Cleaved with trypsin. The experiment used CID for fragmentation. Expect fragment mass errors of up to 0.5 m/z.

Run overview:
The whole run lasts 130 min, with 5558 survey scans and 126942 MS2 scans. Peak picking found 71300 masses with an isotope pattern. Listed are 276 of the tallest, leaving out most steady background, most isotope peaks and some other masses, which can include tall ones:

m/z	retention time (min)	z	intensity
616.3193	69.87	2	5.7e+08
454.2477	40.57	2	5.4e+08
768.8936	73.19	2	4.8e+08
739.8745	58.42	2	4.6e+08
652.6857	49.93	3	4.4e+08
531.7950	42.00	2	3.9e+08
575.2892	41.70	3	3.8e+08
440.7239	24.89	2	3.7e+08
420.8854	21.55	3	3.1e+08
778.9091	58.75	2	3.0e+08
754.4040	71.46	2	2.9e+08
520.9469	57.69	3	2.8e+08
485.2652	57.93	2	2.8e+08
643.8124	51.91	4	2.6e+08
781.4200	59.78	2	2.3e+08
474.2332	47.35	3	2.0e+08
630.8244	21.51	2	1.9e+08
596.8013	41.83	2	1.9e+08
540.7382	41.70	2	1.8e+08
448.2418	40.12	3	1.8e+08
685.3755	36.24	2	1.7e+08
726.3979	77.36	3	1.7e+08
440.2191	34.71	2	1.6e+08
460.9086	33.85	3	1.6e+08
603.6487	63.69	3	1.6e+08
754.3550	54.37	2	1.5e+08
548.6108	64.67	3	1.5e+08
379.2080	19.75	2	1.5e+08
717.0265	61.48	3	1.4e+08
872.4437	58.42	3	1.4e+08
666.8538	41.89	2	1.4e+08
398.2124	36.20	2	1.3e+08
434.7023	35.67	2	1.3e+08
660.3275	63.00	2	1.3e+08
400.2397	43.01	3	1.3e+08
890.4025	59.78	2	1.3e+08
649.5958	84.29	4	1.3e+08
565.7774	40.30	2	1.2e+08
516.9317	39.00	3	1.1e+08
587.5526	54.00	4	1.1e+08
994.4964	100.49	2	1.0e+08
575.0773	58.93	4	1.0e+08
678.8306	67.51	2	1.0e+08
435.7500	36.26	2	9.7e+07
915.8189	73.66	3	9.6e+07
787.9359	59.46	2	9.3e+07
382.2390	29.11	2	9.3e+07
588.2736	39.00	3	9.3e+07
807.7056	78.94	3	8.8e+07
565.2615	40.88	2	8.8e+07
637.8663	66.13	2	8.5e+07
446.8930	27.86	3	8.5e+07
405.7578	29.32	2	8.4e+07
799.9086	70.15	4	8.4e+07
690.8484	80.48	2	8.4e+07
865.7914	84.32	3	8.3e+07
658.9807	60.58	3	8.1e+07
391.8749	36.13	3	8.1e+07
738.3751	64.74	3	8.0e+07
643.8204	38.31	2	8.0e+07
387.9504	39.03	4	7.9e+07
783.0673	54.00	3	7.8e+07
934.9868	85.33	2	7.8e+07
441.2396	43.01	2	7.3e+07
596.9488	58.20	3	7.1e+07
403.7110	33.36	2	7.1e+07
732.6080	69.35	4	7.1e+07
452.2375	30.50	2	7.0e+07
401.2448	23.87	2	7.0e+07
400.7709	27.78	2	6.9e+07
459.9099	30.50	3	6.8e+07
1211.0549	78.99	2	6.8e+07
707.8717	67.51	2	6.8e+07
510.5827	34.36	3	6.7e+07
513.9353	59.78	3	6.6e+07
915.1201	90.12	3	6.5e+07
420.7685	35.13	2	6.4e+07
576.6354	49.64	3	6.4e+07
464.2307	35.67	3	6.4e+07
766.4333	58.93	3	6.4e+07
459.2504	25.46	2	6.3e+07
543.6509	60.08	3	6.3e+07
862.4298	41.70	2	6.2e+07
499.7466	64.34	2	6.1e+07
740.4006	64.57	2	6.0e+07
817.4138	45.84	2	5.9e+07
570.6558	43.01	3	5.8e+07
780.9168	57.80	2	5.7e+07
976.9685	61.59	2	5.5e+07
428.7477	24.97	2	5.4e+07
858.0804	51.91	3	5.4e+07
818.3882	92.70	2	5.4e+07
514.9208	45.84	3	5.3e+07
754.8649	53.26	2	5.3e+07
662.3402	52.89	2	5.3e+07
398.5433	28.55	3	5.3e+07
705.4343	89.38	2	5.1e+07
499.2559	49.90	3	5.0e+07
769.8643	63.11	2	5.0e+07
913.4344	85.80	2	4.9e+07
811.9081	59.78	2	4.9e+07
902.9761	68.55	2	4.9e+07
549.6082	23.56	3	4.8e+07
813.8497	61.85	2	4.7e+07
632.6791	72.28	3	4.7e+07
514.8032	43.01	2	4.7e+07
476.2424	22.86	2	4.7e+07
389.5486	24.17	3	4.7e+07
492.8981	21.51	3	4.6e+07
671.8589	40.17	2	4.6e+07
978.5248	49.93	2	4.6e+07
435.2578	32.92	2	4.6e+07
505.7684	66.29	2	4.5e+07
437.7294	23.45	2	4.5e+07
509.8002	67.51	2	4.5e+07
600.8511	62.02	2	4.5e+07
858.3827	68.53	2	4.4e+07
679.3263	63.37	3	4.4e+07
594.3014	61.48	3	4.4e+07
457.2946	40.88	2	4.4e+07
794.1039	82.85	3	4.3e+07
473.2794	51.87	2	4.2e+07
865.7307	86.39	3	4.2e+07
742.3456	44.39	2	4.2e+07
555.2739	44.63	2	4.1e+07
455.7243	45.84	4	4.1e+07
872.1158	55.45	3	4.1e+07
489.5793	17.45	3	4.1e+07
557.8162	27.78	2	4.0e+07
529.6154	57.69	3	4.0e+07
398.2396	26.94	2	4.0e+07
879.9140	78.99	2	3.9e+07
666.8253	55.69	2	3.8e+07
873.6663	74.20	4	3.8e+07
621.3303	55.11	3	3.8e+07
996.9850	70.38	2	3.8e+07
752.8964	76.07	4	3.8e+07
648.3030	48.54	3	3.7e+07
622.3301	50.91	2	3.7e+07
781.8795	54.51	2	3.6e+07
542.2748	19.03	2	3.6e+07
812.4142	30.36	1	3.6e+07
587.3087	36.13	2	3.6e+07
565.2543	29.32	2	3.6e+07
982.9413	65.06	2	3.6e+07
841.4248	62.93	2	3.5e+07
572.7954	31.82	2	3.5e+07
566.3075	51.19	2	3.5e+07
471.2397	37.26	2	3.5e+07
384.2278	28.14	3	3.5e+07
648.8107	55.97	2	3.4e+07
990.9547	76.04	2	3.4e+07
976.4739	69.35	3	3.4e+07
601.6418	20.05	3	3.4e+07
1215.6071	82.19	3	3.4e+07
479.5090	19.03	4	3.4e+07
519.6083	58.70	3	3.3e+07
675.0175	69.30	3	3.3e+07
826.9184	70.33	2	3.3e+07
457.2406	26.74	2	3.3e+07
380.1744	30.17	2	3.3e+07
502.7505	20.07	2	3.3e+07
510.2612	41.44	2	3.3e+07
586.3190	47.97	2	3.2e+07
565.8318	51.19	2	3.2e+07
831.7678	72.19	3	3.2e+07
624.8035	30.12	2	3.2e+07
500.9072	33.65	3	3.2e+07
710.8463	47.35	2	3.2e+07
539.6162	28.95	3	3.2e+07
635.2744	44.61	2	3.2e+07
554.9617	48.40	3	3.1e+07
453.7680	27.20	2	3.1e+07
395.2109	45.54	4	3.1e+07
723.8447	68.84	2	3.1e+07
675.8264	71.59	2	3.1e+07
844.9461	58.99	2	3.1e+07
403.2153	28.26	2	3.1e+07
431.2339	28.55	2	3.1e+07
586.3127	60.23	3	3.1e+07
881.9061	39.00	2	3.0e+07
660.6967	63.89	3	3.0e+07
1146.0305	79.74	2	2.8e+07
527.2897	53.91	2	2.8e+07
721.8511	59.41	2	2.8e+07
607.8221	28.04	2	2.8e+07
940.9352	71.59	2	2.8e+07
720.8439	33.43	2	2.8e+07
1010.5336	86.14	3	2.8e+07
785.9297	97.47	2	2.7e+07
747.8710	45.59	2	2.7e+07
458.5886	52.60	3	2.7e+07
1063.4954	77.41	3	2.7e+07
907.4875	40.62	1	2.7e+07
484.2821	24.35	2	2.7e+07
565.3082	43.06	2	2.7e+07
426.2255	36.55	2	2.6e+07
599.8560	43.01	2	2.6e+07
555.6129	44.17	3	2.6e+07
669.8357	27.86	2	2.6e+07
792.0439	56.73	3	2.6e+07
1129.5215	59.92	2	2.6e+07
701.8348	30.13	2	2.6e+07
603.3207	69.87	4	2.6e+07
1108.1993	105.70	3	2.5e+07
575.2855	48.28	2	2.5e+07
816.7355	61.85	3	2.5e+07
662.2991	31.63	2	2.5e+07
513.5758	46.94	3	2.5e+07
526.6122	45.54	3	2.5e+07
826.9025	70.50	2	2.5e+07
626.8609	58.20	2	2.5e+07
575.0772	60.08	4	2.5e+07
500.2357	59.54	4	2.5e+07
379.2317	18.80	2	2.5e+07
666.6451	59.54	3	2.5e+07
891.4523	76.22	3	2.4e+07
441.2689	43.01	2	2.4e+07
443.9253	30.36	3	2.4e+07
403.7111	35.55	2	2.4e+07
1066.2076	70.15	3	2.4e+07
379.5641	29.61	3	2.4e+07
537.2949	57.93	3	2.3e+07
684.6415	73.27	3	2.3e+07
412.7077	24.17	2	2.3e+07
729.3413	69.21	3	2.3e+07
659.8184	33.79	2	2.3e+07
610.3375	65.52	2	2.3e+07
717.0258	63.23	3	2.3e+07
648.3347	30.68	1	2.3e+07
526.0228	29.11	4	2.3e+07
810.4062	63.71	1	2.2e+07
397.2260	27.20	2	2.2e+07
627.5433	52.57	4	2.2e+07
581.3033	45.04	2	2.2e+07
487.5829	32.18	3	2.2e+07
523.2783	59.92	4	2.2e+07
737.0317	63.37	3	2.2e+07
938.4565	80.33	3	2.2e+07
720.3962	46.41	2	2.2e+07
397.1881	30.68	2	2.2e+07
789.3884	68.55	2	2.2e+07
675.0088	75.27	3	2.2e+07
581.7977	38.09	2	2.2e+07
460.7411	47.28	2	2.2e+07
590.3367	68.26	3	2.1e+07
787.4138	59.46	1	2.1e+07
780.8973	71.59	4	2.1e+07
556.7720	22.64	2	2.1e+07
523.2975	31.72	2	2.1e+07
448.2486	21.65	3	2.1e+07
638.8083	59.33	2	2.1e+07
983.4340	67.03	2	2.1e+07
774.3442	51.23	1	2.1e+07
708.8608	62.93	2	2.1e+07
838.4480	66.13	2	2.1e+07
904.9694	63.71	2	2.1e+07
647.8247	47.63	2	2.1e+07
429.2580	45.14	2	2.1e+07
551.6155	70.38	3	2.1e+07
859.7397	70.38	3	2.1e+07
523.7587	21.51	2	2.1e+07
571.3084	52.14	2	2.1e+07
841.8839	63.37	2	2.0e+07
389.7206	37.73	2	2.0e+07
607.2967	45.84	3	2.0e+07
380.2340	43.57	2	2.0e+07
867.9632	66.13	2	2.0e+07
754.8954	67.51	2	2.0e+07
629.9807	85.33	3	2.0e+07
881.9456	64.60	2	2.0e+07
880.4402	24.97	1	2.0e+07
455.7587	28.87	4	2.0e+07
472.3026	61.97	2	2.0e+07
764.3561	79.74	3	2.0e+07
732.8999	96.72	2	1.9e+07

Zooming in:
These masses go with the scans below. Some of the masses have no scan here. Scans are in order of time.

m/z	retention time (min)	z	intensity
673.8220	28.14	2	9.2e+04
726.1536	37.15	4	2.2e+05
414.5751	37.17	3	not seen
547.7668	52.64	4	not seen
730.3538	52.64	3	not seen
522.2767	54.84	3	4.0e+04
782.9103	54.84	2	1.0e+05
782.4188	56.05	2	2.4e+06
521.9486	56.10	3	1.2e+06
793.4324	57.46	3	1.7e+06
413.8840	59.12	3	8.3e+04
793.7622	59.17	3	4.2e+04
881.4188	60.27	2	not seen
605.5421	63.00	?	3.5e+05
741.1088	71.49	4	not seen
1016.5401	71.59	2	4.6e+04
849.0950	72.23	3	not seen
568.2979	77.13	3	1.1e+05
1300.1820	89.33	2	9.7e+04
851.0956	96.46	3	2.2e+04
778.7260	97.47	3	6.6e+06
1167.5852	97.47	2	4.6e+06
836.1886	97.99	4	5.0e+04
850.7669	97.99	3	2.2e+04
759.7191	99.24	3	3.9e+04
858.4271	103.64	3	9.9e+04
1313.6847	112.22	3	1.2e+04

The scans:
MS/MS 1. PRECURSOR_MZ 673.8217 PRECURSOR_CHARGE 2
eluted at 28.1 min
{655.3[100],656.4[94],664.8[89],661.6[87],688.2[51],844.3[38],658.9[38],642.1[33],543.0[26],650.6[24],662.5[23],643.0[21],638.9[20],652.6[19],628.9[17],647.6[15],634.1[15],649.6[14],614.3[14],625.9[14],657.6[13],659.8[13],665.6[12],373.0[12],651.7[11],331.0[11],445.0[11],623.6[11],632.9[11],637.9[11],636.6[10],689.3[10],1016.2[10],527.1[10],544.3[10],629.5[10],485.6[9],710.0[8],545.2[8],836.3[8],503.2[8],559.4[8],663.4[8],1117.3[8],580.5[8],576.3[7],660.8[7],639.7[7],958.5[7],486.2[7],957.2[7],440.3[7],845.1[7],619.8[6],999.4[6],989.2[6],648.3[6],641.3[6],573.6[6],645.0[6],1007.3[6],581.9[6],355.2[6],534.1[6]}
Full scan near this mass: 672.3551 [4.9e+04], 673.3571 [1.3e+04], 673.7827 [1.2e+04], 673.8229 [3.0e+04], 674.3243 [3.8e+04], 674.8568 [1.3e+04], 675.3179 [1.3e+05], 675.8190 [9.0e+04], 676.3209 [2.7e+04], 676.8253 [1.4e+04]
Interpreted peaks: 331.0: y3 | 373.0: b3-NH3 | 445.0: y4 | 486.2: b4-NH3 | 503.2: b4 | 543.0: b5-NH3 | 559.4: y10^2 | 641.3: b6-H2O | 642.1: b6-NH3 | 664.8: parent-H2O^2 | 688.2: y6 | 689.3: y6 iso1 | 844.3: y8 | 845.1: y8 iso1 | 957.2: y9 | 999.4: b9-NH3 | 1016.2: b9 | 1117.3: y10
Best match: QTC(+57.02)LGVNENPSK
Chance of being right: 0.99

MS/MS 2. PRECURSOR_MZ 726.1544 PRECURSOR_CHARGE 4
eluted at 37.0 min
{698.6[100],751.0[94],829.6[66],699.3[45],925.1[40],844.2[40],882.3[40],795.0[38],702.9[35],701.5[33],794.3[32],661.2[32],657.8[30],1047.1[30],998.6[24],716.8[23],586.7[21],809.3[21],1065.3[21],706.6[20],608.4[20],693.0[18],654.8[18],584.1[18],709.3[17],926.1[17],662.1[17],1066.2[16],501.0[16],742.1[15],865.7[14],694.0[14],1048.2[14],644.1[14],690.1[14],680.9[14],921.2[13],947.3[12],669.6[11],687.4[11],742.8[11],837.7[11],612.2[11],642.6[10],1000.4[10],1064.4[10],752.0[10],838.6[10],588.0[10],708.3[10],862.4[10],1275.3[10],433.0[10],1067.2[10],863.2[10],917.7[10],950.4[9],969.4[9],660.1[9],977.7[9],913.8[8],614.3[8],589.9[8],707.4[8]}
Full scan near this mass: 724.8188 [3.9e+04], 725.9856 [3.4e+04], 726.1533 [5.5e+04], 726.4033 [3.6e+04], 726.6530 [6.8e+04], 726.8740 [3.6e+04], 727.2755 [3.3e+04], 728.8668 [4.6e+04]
Interpreted peaks: 584.1: b6 | 608.4: b12^2 or y6-NH3 | 698.6: y21^3 | 701.5: b14^2 | 751.0: y15^2 | 794.3: y16^2 | 809.3: b8 | 829.6: y25^3 | 844.2: y17^2 | 865.7: b18^2 | 882.3: y27^3 | 950.4: y19^2 | 998.6: y20^2 | 1047.1: y21^2
Best match: KEASPAPKPPVLVSPSGSPQPKPGPPQAR
Chance of being right: 0.99

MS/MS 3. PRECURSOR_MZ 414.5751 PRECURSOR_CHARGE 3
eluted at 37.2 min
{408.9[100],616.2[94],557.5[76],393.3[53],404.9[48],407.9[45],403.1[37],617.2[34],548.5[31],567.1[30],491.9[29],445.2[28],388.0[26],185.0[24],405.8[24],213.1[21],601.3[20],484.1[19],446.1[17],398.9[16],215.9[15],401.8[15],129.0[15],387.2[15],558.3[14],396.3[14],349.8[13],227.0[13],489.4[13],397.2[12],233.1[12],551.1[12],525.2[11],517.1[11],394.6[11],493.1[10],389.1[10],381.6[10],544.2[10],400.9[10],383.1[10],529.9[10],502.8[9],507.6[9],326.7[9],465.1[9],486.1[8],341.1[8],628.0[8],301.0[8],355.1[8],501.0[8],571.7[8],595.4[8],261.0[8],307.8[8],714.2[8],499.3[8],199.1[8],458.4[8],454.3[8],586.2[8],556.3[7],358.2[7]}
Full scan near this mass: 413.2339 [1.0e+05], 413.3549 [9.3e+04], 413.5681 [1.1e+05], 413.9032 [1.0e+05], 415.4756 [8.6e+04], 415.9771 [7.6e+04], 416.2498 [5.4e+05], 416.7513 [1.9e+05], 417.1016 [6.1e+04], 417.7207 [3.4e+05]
Interpreted peaks: 349.8: b5^2 | 408.9: parent-H2O^3 | 445.2: y4 | 484.1: y8^2 or b8^2 | 548.5: b9^2 | 557.5: y9^2
Best match: KFFQM(+15.99)VGLKK
Chance of being right: 0.99

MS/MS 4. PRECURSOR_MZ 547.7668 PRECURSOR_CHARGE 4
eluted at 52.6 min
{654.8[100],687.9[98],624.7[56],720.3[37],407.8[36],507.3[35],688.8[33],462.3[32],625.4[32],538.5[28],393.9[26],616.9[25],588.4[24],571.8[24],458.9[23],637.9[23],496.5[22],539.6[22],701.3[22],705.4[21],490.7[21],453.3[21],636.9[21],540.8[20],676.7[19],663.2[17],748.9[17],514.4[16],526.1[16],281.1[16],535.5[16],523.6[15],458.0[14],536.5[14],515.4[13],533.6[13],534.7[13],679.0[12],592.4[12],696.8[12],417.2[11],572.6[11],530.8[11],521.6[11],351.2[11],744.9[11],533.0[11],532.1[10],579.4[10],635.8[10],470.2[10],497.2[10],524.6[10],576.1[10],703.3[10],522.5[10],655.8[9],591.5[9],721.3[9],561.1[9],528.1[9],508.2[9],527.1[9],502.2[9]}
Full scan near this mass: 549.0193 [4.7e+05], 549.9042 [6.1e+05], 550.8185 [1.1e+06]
Interpreted peaks: 407.8: b7^2 | 417.2: y3 | 507.3: y9^2 | 571.8: y10^2 | 588.4: b10^2 | 616.9: b11^2 | 687.9: y12^2 | 701.3: b6
Best match: REGPNFITMEGTVSDHIER
Chance of being right: 0.90

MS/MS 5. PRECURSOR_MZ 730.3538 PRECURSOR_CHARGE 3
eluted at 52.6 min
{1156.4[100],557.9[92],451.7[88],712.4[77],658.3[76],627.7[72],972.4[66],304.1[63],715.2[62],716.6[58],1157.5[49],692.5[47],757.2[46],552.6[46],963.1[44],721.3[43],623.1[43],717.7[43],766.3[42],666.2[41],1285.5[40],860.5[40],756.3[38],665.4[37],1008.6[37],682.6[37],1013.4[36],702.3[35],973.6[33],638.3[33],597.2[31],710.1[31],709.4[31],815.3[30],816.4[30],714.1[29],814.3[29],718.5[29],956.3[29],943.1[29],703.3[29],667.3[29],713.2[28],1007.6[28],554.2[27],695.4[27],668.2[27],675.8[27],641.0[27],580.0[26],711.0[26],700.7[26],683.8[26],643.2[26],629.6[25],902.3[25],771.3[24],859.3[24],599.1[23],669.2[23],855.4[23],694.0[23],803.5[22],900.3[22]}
Interpreted peaks: 304.1: y2 | 554.2: y4 or b5 | 756.3: y6 | 814.3: b7 | 855.4: y7 | 943.1: b17^2 or y17-H2O^2 | 956.3: y8 | 1007.6: b18^2 or y18-H2O^2 | 1013.4: y9
Best match: REGPNFITMEGTVSDHIER picked at isotope +1
Chance of being right: 0.99

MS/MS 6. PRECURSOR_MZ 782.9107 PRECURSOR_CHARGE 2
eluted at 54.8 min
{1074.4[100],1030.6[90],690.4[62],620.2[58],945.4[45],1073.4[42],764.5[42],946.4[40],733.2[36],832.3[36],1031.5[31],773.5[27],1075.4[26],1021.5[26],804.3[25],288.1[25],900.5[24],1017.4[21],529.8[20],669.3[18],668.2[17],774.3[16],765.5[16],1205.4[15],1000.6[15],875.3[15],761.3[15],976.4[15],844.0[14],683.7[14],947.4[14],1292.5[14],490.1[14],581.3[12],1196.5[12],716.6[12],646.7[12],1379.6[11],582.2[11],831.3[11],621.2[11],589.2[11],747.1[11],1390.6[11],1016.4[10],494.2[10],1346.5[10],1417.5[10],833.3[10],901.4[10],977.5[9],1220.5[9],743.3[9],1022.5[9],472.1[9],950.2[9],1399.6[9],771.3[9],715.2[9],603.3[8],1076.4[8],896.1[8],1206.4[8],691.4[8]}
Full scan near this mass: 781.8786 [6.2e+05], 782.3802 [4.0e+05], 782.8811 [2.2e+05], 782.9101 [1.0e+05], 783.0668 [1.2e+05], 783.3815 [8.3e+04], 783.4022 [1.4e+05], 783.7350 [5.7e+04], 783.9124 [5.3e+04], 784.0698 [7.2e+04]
Interpreted peaks: 589.2: b6 | 620.2: y5 | 621.2: y5 iso1 | 683.7: y13^2 | 690.4: b7 | 691.4: b7 iso1 | 715.2: y6-H2O | 733.2: y6 | 743.3: b8-H2O | 761.3: b8 | 804.3: y7 | 832.3: b9 | 833.3: b9 iso1 | 875.3: y8 | 945.4: b10 | 976.4: y9 | 977.5: y9 iso1 | 1196.5: y11 | 1220.5: b12 | 1390.6: b14
Best match: VVVAGYTAALN(+0.98)C(+57.02)AVR
Chance of being right: 0.90

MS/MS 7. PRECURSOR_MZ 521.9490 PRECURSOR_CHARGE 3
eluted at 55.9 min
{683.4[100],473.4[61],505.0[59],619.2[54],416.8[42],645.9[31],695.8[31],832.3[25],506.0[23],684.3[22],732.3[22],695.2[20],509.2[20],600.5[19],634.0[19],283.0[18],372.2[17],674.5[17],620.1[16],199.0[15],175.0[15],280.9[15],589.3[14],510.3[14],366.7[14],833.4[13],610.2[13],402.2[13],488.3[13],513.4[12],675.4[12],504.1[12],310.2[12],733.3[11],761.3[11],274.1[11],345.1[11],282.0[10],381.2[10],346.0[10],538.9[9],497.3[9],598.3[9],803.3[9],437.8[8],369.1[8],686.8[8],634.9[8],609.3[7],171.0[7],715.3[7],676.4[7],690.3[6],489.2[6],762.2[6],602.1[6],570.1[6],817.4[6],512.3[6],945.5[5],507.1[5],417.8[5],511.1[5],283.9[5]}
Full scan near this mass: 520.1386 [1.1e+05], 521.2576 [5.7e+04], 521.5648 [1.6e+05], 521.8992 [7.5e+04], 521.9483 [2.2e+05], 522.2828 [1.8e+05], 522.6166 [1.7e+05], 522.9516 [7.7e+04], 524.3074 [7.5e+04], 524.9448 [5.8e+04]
Compared with scan 6, the neutral mass is about 0.98 Da lighter. The peaks in common include that scan's b6, b7, b8, b9, b10 and y13^2.
Interpreted peaks: 171.0: a2 | 175.0: y1 | 199.0: b2 | 274.1: y2 | 310.2: y5^2 | 345.1: y3 | 366.7: y6^2 | 369.1: b4 | 372.2: b8-H2O^2 | 381.2: b8^2 | 402.2: y7^2 | 416.8: b9^2 | 437.8: y8^2 | 473.4: b10^2 | 488.3: y9^2 | 505.0: y4 | 506.0: y4 iso1 | 589.3: b6 | 598.3: y11^2 | 602.1: y5-NH3 | 610.2: b12^2 | 619.2: y5 | 620.1: y5 iso1 | 634.0: y12^2 | 645.9: b13^2 | 683.4: y13^2 | 690.3: b7 | 695.8: b14^2 | 715.3: y6-NH3 | 732.3: y6 | 733.3: y6 iso1 | 761.3: b8 | 762.2: b8 iso1 | 803.3: y7 | 832.3: b9 | 833.4: b9 iso1 | 945.5: b10
Best match: VVVAGYTAALNC(+57.02)AVR
Chance of being right: 0.99

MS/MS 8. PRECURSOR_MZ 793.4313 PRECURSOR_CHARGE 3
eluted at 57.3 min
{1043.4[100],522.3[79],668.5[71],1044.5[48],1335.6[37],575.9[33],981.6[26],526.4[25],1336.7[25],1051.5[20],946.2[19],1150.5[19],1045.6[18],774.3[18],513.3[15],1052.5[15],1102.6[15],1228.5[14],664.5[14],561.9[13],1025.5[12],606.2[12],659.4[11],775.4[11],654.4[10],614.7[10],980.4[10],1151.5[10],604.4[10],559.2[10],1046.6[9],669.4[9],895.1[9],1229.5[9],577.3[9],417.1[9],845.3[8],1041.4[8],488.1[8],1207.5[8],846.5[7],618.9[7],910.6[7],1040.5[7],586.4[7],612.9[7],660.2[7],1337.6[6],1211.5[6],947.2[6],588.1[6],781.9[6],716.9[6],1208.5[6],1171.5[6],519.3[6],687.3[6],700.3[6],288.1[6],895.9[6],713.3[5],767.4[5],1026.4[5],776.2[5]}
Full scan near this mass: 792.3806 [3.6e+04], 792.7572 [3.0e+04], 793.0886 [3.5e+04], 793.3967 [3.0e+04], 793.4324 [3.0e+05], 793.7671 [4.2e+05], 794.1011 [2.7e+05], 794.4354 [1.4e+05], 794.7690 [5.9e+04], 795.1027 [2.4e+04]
Interpreted peaks: 288.1: y2 | 417.1: y3 | 488.1: y4 | 513.3: b4 | 522.3: y10^2 | 526.4: b10^2 | 559.2: y5 | 575.9: b11^2 | 577.3: y11-H2O^2 | 586.4: y11^2 | 604.4: b12^2 | 606.2: y12-NH3^2 or y12-H2O^2 | 614.7: y12^2 | 659.4: b13-H2O^2 | 664.5: y13^2 | 668.5: b13^2 or y20^3 | 687.3: y6 | 713.3: b6 | 716.9: b14^2 | 767.4: b15^2 | 774.3: y7 | 775.4: y7 iso1 | 845.3: y8 | 910.6: b18^2 | 946.2: b19^2 | 980.4: b9 | 981.6: b20^2 | 1025.5: y10-H2O | 1043.4: y10 | 1044.5: y10 iso1 | 1051.5: b10 | 1052.5: b10 iso1 | 1102.6: b22^2 | 1150.5: b11 | 1151.5: b11 iso1 | 1171.5: y11 | 1207.5: b12 | 1208.5: b12 iso1 | 1211.5: y12-NH3 | 1228.5: y12 | 1229.5: y12 iso1 | 1335.6: b13 | 1336.7: b13 iso1
Best match: YVIHTVGPIAVGQPTASQAAELR
Chance of being right: 0.99

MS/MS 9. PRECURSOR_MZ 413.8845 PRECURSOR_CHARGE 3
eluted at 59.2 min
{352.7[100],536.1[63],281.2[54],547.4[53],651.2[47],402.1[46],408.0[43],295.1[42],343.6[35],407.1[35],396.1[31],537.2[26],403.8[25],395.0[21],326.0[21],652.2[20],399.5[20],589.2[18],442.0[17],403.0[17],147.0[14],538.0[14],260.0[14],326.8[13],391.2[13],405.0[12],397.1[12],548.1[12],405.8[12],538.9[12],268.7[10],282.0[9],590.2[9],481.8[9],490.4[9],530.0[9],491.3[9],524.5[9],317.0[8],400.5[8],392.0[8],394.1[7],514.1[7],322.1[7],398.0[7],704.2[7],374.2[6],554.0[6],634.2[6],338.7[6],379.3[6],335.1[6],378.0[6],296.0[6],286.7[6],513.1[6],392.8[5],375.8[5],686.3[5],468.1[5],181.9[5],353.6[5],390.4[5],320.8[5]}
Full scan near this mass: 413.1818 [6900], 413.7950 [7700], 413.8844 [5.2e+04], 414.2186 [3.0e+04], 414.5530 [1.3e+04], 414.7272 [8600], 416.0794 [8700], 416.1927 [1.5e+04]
Interpreted peaks: 147.0: y1 | 260.0: y2 | 268.7: y4^2 | 295.1: b5^2 | 326.0: y5^2 | 343.6: b6-H2O^2 | 352.7: b6^2 | 395.0: y9^3 | 399.5: y6^2 | 407.1: y3 | 408.0: parent-H2O^3 | 442.0: b4 | 481.8: b8-H2O^2 | 536.1: y4 | 537.2: y4 iso1 | 547.4: b9^2 | 589.2: b5 | 634.2: y5-NH3 | 651.2: y5 | 652.2: y5 iso1 | 704.2: b6
Best match: GRIDFDEFLK
Chance of being right: 0.99

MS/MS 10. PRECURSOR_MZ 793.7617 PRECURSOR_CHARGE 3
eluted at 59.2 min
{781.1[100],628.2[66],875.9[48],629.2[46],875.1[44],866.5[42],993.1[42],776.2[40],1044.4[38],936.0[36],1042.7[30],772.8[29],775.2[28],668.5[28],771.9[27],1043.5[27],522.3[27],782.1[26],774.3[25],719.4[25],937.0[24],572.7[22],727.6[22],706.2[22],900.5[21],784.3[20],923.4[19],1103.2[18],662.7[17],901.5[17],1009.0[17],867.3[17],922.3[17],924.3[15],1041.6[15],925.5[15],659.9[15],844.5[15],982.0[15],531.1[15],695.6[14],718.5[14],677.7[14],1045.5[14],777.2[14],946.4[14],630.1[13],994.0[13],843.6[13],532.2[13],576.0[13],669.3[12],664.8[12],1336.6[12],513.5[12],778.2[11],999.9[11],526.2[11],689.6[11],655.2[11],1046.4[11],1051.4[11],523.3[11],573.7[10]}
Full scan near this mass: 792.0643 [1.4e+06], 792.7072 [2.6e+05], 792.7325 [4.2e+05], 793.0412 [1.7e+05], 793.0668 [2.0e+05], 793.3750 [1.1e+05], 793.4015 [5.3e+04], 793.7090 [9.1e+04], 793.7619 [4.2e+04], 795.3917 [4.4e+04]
Relative to scan 8, this peptide measures about 0.99 Da heavier. Recurring here: scan 8's b10, b11^2, b20^2, y7 and y13^2.
Interpreted peaks: 576.0: b11^2 | 664.8: y13^2 | 774.3: y7 | 946.4: y9 | 982.0: b20^2 | 1051.4: b10 | 1103.2: b22^2
Best match: YVIHTVGPIAVGQ(+0.98)PTASQAAELR
Chance of being right: 0.60
Other contenders: YVIHTVGPIAVGQPTASQ(+0.98)AAELR (0.15)
Too few site-determining ions to place the modification firmly.

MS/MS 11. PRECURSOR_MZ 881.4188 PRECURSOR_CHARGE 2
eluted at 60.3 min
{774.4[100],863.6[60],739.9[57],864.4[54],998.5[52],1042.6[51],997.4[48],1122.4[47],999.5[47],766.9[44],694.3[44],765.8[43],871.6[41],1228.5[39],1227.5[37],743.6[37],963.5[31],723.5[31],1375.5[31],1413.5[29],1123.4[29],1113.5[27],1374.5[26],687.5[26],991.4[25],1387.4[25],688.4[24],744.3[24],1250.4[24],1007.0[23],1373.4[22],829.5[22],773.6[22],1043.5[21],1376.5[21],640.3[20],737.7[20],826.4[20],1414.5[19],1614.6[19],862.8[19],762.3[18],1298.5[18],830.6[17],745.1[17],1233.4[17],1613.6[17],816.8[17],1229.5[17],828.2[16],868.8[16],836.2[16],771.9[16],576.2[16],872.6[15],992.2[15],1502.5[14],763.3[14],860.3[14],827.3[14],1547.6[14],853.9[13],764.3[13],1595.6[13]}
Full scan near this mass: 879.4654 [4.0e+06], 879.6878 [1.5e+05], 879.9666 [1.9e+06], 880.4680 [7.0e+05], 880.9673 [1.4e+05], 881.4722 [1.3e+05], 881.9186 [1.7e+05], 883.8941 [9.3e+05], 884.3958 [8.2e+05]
Interpreted peaks: 640.3: b5 | 694.3: y11^2 | 860.3: y7-H2O | 991.4: y8 | 992.2: y8 iso1 | 998.5: b8 | 1122.4: y9 | 1123.4: y9 iso1 | 1233.4: y10-NH3 | 1250.4: y10 | 1373.4: b11 | 1387.4: y11 | 1502.5: b12 | 1614.6: y13
Best match: FQVHQMLNEMDELK
Chance of being right: 0.99

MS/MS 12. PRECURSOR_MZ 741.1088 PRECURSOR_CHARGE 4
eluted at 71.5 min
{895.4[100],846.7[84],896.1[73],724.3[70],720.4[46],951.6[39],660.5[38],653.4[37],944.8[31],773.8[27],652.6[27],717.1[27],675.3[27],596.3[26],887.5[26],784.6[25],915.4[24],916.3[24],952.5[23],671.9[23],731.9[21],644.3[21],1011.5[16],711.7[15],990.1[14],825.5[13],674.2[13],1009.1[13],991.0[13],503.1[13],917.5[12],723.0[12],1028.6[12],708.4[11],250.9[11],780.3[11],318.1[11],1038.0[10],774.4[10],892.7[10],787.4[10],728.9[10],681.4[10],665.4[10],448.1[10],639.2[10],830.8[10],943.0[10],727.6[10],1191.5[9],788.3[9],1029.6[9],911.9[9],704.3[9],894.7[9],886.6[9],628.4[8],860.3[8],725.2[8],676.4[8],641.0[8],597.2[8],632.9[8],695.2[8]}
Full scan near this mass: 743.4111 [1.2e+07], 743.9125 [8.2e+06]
Interpreted peaks: 596.3: y15^3 | 708.4: y12^2 or b12-H2O^2 | 773.8: b13^2 | 944.8: b16^2 | 951.6: b8 | 952.5: b8 iso1
Best match: YRDVAEC(+57.02)GPQQELDLNSPRNTTLER
Chance of being right: 0.45
Other contenders: ERLFIDDLPDLEDAEGTDVSVEDQIK (0.05)
Different peptides fit this precursor.

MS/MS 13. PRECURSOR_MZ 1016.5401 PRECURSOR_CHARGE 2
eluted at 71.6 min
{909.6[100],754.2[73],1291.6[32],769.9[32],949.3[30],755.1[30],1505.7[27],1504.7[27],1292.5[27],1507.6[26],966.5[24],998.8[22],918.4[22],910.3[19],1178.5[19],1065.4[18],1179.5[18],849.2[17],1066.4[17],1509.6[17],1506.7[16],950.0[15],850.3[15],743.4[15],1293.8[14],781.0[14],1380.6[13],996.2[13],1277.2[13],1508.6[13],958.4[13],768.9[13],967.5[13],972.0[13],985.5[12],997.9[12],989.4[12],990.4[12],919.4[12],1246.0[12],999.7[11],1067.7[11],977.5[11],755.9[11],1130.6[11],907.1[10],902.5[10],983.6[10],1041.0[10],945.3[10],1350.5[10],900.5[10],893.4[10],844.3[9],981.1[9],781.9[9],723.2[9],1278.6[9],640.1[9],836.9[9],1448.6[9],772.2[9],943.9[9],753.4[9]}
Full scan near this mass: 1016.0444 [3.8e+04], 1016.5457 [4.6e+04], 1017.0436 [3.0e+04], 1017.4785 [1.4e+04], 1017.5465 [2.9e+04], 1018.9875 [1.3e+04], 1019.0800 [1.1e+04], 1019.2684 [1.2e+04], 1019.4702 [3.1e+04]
Interpreted peaks: 723.2: b8-NH3 | 753.4: y13^2 | 909.6: y16^2 | 919.4: y7 | 966.5: b10 | 967.5: b10 iso1 | 1066.4: y8 | 1179.5: y9 | 1448.6: y12 | 1505.7: y13 | 1506.7: y13 iso1
Best match: VNPCIGGVILFHETLYEK
Chance of being right: 0.90

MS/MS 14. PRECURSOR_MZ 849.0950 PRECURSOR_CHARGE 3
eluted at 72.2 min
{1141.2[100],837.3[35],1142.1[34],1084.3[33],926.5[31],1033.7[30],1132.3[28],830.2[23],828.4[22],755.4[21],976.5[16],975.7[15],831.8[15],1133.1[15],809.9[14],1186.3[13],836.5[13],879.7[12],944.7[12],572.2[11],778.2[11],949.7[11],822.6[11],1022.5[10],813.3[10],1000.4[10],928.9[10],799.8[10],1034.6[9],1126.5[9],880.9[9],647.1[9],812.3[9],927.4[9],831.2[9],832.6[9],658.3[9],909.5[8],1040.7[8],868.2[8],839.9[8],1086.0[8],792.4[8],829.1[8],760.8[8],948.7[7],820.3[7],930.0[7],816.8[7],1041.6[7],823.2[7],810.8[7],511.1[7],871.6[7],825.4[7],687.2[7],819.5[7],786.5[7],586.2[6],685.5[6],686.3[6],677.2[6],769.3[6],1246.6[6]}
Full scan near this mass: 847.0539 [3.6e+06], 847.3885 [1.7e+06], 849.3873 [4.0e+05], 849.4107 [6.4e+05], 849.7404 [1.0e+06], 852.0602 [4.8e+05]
Interpreted peaks: 658.3: b7 or b14-H2O^2 | 792.4: y7-H2O | 809.9: b17-H2O^2 | 836.5: y16^2 | 909.5: y8 | 944.7: y18^2 | 975.7: b10 | 1022.5: y20^2 | 1246.6: b13
Best match: IFVAAGVTDTGLTSSSEVYSIADNK
Chance of being right: 0.90

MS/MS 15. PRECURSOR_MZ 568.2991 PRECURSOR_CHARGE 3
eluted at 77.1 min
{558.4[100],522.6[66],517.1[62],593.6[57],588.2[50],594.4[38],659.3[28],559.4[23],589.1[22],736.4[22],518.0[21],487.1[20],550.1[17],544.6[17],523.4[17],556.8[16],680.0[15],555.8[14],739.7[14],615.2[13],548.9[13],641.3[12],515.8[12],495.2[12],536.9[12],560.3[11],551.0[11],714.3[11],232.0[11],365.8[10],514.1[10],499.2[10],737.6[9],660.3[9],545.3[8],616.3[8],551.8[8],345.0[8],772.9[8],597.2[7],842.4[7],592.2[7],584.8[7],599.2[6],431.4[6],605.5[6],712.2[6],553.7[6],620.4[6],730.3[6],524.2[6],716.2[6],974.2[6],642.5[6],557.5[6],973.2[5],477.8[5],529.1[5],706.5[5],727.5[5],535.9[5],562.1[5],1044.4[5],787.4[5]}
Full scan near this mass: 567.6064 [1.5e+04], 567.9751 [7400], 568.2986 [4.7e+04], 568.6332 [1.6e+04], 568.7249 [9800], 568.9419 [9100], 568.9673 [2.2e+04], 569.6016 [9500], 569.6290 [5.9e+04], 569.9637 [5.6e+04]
Interpreted peaks: 232.0: y2 | 345.0: y3 | 365.8: y8^2 | 431.4: y9^2 | 487.1: b9^2 | 495.2: y10^2 | 499.2: y5-H2O | 517.1: y5 | 518.0: y5 iso1 | 522.6: b10^2 | 544.6: y11^2 | 558.4: b11^2 | 584.8: b12-H2O^2 | 588.2: y6 | 589.1: y6 iso1 | 593.6: b12^2 | 597.2: b6-H2O | 615.2: b6 | 641.3: y7-H2O | 642.5: y7-H2O iso1 | 659.3: y7 | 660.3: y7 iso1 | 680.0: b14^2 | 714.3: b7 | 716.2: y14^2 | 727.5: b15-H2O^2 | 730.3: y8 | 736.4: b15^2 | 772.9: y15^2 | 842.4: b8 | 1044.4: b10
Best match: SAIETIVQMAAAN(+0.98)GIGR
Chance of being right: 0.98

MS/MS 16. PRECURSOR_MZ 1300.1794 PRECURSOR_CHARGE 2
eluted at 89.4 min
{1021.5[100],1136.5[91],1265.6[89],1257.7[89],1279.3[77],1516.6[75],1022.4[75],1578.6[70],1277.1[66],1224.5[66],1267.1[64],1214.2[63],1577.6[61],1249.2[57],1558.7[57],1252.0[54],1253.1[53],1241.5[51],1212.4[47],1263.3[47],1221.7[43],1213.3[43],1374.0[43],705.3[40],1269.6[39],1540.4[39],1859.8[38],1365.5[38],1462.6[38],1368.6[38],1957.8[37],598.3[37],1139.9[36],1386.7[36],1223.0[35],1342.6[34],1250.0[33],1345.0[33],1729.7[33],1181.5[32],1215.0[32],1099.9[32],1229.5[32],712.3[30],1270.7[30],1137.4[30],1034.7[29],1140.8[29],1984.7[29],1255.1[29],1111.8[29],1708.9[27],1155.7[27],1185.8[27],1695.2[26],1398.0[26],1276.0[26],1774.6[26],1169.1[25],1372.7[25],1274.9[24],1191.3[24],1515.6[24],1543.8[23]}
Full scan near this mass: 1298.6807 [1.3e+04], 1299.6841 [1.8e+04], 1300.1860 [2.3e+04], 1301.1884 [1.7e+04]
Interpreted peaks: 598.3: y5 | 712.3: y6 | 1021.5: y9 | 1022.4: y9 iso1 | 1136.5: y10 | 1137.4: y10 iso1 | 1212.4: b11 | 1213.3: b11 iso1 | 1386.7: y12 | 1462.6: b13 | 1515.6: y13 | 1577.6: b14 | 1578.6: b14 iso1 | 1729.7: y15
Best match: FGNPLLVQDVESYDPVLNPVLNR picked at isotope +1
Chance of being right: 0.60
Other contenders: FGNPLLVQ(+0.98)DVESYDPVLNPVLNR (0.20)
Either deamidation, or the instrument picked a heavier isotope.

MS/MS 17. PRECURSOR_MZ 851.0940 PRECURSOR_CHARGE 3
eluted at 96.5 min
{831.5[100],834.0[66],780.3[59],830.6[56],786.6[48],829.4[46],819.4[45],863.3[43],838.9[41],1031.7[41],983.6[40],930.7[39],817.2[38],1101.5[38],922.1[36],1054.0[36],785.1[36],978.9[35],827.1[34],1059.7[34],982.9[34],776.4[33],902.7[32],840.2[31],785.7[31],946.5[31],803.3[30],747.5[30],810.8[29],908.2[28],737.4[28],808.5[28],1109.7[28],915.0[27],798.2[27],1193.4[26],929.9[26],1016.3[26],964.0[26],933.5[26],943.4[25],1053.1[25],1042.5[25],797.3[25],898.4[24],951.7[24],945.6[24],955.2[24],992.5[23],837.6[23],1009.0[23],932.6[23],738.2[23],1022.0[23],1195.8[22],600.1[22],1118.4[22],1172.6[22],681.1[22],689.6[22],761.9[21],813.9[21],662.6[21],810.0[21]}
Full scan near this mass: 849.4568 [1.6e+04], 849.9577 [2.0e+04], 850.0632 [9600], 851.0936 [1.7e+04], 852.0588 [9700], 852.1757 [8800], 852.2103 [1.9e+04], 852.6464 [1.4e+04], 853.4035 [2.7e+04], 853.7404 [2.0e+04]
Interpreted peaks: 803.3: b15^2 | 817.2: y7 | 838.9: y14^2 | 902.7: y15^2 | 932.6: b17^2 | 946.5: y8 | 1042.5: y9-NH3 | 1059.7: y9 | 1172.6: y10
Best match: AMSQDGASQFQEVILQ(+0.98)ELELSVK
Chance of being right: 0.65

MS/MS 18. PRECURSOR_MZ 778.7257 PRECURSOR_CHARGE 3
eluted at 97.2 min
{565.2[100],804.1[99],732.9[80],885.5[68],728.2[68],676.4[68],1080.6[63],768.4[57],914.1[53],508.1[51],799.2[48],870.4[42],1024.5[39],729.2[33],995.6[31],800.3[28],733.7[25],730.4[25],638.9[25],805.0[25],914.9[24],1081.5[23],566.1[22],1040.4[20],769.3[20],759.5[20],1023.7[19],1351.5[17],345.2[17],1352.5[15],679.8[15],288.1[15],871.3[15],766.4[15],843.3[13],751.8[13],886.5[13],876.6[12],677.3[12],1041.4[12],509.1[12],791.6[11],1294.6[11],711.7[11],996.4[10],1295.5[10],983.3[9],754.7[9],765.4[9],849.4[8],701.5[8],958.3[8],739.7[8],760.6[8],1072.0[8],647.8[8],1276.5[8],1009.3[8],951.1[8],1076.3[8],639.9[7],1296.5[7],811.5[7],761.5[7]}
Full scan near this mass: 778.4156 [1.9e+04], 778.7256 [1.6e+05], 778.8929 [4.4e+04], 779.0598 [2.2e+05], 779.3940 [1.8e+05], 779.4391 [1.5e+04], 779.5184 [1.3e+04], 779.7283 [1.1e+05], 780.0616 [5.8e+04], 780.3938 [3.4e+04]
Interpreted peaks: 288.1: y2 | 345.2: y3 | 508.1: y4 | 509.1: y4 iso1 | 565.2: y5 | 566.1: y5 iso1 | 638.9: b12-H2O^2 | 647.8: b12^2 | 676.4: b13^2 | 728.2: y6 | 729.2: y6 iso1 | 732.9: b14^2 | 759.5: b15-H2O^2 | 768.4: b15^2 | 799.2: y7 | 800.3: y7 iso1 | 804.1: b16^2 | 870.4: y8 | 871.3: y8 iso1 | 885.5: b17^2 | 914.1: b18^2 | 983.3: y9 | 995.6: b19^2 | 1009.3: b9 | 1024.5: b20^2 | 1040.4: y10 | 1041.4: y10 iso1 | 1080.6: b21^2 | 1276.5: b12-H2O | 1294.6: b12 | 1295.5: b12 iso1 | 1351.5: b13 | 1352.5: b13 iso1
Best match: LAAC(+57.02)FLDSMATLGLAAYGYGIR
Chance of being right: 0.99

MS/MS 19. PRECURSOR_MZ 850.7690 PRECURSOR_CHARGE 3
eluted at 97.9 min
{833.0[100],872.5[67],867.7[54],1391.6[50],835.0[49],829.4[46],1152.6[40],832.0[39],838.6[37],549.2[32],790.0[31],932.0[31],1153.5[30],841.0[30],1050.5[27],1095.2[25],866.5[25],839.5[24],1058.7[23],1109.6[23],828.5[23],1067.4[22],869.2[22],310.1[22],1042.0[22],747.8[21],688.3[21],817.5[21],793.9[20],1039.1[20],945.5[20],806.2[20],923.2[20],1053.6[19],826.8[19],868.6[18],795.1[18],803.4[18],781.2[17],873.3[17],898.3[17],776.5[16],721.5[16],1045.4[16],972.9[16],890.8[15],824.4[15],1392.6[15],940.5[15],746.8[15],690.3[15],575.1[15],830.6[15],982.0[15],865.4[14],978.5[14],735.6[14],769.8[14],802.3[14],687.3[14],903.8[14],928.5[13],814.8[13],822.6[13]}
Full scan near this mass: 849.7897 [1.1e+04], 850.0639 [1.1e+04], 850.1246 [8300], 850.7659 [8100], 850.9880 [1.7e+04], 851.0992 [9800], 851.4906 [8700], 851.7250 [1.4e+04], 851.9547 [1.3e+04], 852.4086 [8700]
Interpreted peaks: 688.3: y6 | 690.3: b13^2 | 746.8: b14^2 | 803.4: b15^2 | 817.5: y7 | 867.7: b16^2 | 923.2: b17-H2O^2 | 928.5: y8-NH3 | 932.0: b17^2 | 945.5: y8 or y16^2 | 1058.7: y9 | 1067.4: y19^2 | 1109.6: b20^2
Best match: AMSQDGASQFQEVILQELELSVK
Chance of being right: 0.90

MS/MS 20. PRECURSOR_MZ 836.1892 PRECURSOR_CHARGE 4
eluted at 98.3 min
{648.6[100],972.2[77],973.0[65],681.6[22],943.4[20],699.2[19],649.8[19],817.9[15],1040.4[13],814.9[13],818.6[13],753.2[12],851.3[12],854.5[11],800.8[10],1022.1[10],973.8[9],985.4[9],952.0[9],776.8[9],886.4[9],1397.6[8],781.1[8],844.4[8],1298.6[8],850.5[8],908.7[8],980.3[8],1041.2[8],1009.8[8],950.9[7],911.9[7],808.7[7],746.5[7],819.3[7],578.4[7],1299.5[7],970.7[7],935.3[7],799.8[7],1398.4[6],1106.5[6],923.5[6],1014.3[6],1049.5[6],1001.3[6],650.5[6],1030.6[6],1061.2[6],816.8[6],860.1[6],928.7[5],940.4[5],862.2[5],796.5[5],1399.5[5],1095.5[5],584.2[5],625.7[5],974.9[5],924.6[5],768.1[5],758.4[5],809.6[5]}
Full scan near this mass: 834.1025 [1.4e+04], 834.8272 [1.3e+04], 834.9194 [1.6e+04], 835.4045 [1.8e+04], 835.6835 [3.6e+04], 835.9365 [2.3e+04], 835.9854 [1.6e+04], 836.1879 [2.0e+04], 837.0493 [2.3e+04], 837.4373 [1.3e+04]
Interpreted peaks: 844.4: b8 | 886.4: y15^2 | 943.4: y16^2 | 1030.6: y9
Best match: MASLLSLQEENQLLQQELSRVEDLLAQSR
Chance of being right: 0.90

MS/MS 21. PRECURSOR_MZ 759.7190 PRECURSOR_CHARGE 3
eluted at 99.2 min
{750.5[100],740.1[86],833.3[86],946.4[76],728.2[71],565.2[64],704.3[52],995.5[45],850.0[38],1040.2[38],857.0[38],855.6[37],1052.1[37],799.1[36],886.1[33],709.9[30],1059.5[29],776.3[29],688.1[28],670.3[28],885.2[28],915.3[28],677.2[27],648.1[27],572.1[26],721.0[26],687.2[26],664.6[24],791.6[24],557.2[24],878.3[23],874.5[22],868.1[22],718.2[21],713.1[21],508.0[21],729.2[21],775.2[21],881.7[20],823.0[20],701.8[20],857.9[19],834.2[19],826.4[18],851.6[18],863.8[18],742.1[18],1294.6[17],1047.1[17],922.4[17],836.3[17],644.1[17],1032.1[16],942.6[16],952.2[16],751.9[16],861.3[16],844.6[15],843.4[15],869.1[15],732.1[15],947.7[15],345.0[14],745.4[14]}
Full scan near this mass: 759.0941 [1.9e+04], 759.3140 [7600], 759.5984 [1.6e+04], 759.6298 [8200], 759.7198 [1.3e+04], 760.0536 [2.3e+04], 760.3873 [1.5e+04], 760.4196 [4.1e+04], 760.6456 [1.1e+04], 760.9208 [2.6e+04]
Compared with scan 18, the neutral mass is about 57.02 Da lighter. The peaks in common include scan 18's y3, y4, y5, y6, y7 and y10. Shifted by that mass, divided by the ion's charge: scan 18's b9 to 952.2, b13 to 1294.6, b13^2 to 648.1, b14^2 to 704.3, b15^2 to 740.1.
Interpreted peaks: 345.0: y3 | 508.0: y4 | 565.2: y5 | 648.1: b13^2 | 704.3: b14^2 | 728.2: y6 | 729.2: y6 iso1 | 740.1: b15^2 | 775.2: b16^2 | 799.1: y7 | 857.0: b17^2 | 885.2: b18^2 | 886.1: y17^2 | 952.2: b9 | 995.5: b20^2 | 1040.2: y10 | 1047.1: y20^2 | 1052.1: b21^2 | 1294.6: b13
Best match: LAACFLDSMATLGLAAYGYGIR
Chance of being right: 0.99

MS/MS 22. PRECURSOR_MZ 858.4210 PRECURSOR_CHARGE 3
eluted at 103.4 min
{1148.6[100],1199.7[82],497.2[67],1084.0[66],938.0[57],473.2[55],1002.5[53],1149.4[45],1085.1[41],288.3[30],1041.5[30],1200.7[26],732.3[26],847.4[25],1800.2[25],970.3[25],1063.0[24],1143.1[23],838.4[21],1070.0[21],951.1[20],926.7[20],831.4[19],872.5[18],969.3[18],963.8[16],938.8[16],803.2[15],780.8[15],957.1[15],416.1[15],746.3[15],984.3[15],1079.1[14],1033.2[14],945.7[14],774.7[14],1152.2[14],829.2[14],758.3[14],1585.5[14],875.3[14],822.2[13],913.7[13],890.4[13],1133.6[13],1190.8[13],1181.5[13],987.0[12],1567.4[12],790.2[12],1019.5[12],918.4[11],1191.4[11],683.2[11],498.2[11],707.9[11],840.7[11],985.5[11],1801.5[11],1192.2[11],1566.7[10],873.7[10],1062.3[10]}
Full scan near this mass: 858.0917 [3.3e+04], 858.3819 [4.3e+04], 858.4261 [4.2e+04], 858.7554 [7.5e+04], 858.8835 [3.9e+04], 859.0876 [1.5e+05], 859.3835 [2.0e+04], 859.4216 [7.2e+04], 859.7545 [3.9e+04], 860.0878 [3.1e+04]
Interpreted peaks: 288.3: y2 | 416.1: y3 | 473.2: y4 | 746.3: y6 | 875.3: y7 | 890.4: b9-H2O | 969.3: y17^2 | 1041.5: b19-H2O^2 | 1063.0: y19^2 | 1070.0: b20-H2O^2 | 1079.1: b20^2 | 1143.1: b21^2 | 1190.8: b22-H2O^2 | 1199.7: b22^2 | 1566.7: b15-H2O
Best match: AYTISVSSVEDTMSLLEC(+57.02)LGQIR picked at isotope +1
Chance of being right: 0.60

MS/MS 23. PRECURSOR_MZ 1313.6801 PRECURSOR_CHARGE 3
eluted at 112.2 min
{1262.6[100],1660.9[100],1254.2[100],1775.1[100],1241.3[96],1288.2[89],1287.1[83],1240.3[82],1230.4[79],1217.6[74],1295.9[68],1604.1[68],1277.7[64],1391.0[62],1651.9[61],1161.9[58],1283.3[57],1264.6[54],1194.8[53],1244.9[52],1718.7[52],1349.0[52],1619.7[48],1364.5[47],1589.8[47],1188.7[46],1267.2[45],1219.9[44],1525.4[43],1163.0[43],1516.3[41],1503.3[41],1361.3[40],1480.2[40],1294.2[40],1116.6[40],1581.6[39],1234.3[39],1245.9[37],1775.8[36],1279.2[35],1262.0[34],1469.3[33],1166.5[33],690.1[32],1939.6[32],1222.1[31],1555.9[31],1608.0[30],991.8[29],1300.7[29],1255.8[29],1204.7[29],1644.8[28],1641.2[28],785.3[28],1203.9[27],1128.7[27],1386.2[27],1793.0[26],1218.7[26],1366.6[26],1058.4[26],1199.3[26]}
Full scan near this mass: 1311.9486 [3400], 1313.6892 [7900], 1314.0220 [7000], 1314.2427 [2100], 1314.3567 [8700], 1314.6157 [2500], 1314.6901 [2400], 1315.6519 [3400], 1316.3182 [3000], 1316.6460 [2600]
Interpreted peaks: none
Best match: not identified

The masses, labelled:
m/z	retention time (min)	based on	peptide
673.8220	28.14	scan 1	QTC(+57.02)LGVNENPSK
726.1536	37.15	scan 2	KEASPAPKPPVLVSPSGSPQPKPGPPQAR
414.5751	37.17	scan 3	KFFQM(+15.99)VGLKK
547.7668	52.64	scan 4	REGPNFITMEGTVSDHIER
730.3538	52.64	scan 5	REGPNFITMEGTVSDHIER picked at isotope +1
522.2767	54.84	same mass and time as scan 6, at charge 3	VVVAGYTAALN(+0.98)C(+57.02)AVR
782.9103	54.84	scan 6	VVVAGYTAALN(+0.98)C(+57.02)AVR
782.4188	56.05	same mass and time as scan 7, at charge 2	VVVAGYTAALNC(+57.02)AVR
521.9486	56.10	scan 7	VVVAGYTAALNC(+57.02)AVR
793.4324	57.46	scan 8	YVIHTVGPIAVGQPTASQAAELR
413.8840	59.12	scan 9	GRIDFDEFLK
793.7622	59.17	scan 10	YVIHTVGPIAVGQ(+0.98)PTASQAAELR (uncertain)
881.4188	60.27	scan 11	FQVHQMLNEMDELK
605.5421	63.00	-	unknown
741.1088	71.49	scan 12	YRDVAEC(+57.02)GPQQELDLNSPRNTTLER (only a guess)
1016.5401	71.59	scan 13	VNPCIGGVILFHETLYEK
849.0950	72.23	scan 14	IFVAAGVTDTGLTSSSEVYSIADNK
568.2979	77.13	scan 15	SAIETIVQMAAAN(+0.98)GIGR
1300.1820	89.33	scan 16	FGNPLLVQDVESYDPVLNPVLNR picked at isotope +1 (uncertain)
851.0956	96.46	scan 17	AMSQDGASQFQEVILQ(+0.98)ELELSVK (uncertain)
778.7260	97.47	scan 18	LAAC(+57.02)FLDSMATLGLAAYGYGIR
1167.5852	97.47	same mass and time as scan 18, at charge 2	LAAC(+57.02)FLDSMATLGLAAYGYGIR
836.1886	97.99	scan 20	MASLLSLQEENQLLQQELSRVEDLLAQSR
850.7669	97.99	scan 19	AMSQDGASQFQEVILQELELSVK
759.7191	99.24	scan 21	LAACFLDSMATLGLAAYGYGIR
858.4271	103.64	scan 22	AYTISVSSVEDTMSLLEC(+57.02)LGQIR picked at isotope +1 (uncertain)
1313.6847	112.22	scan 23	unknown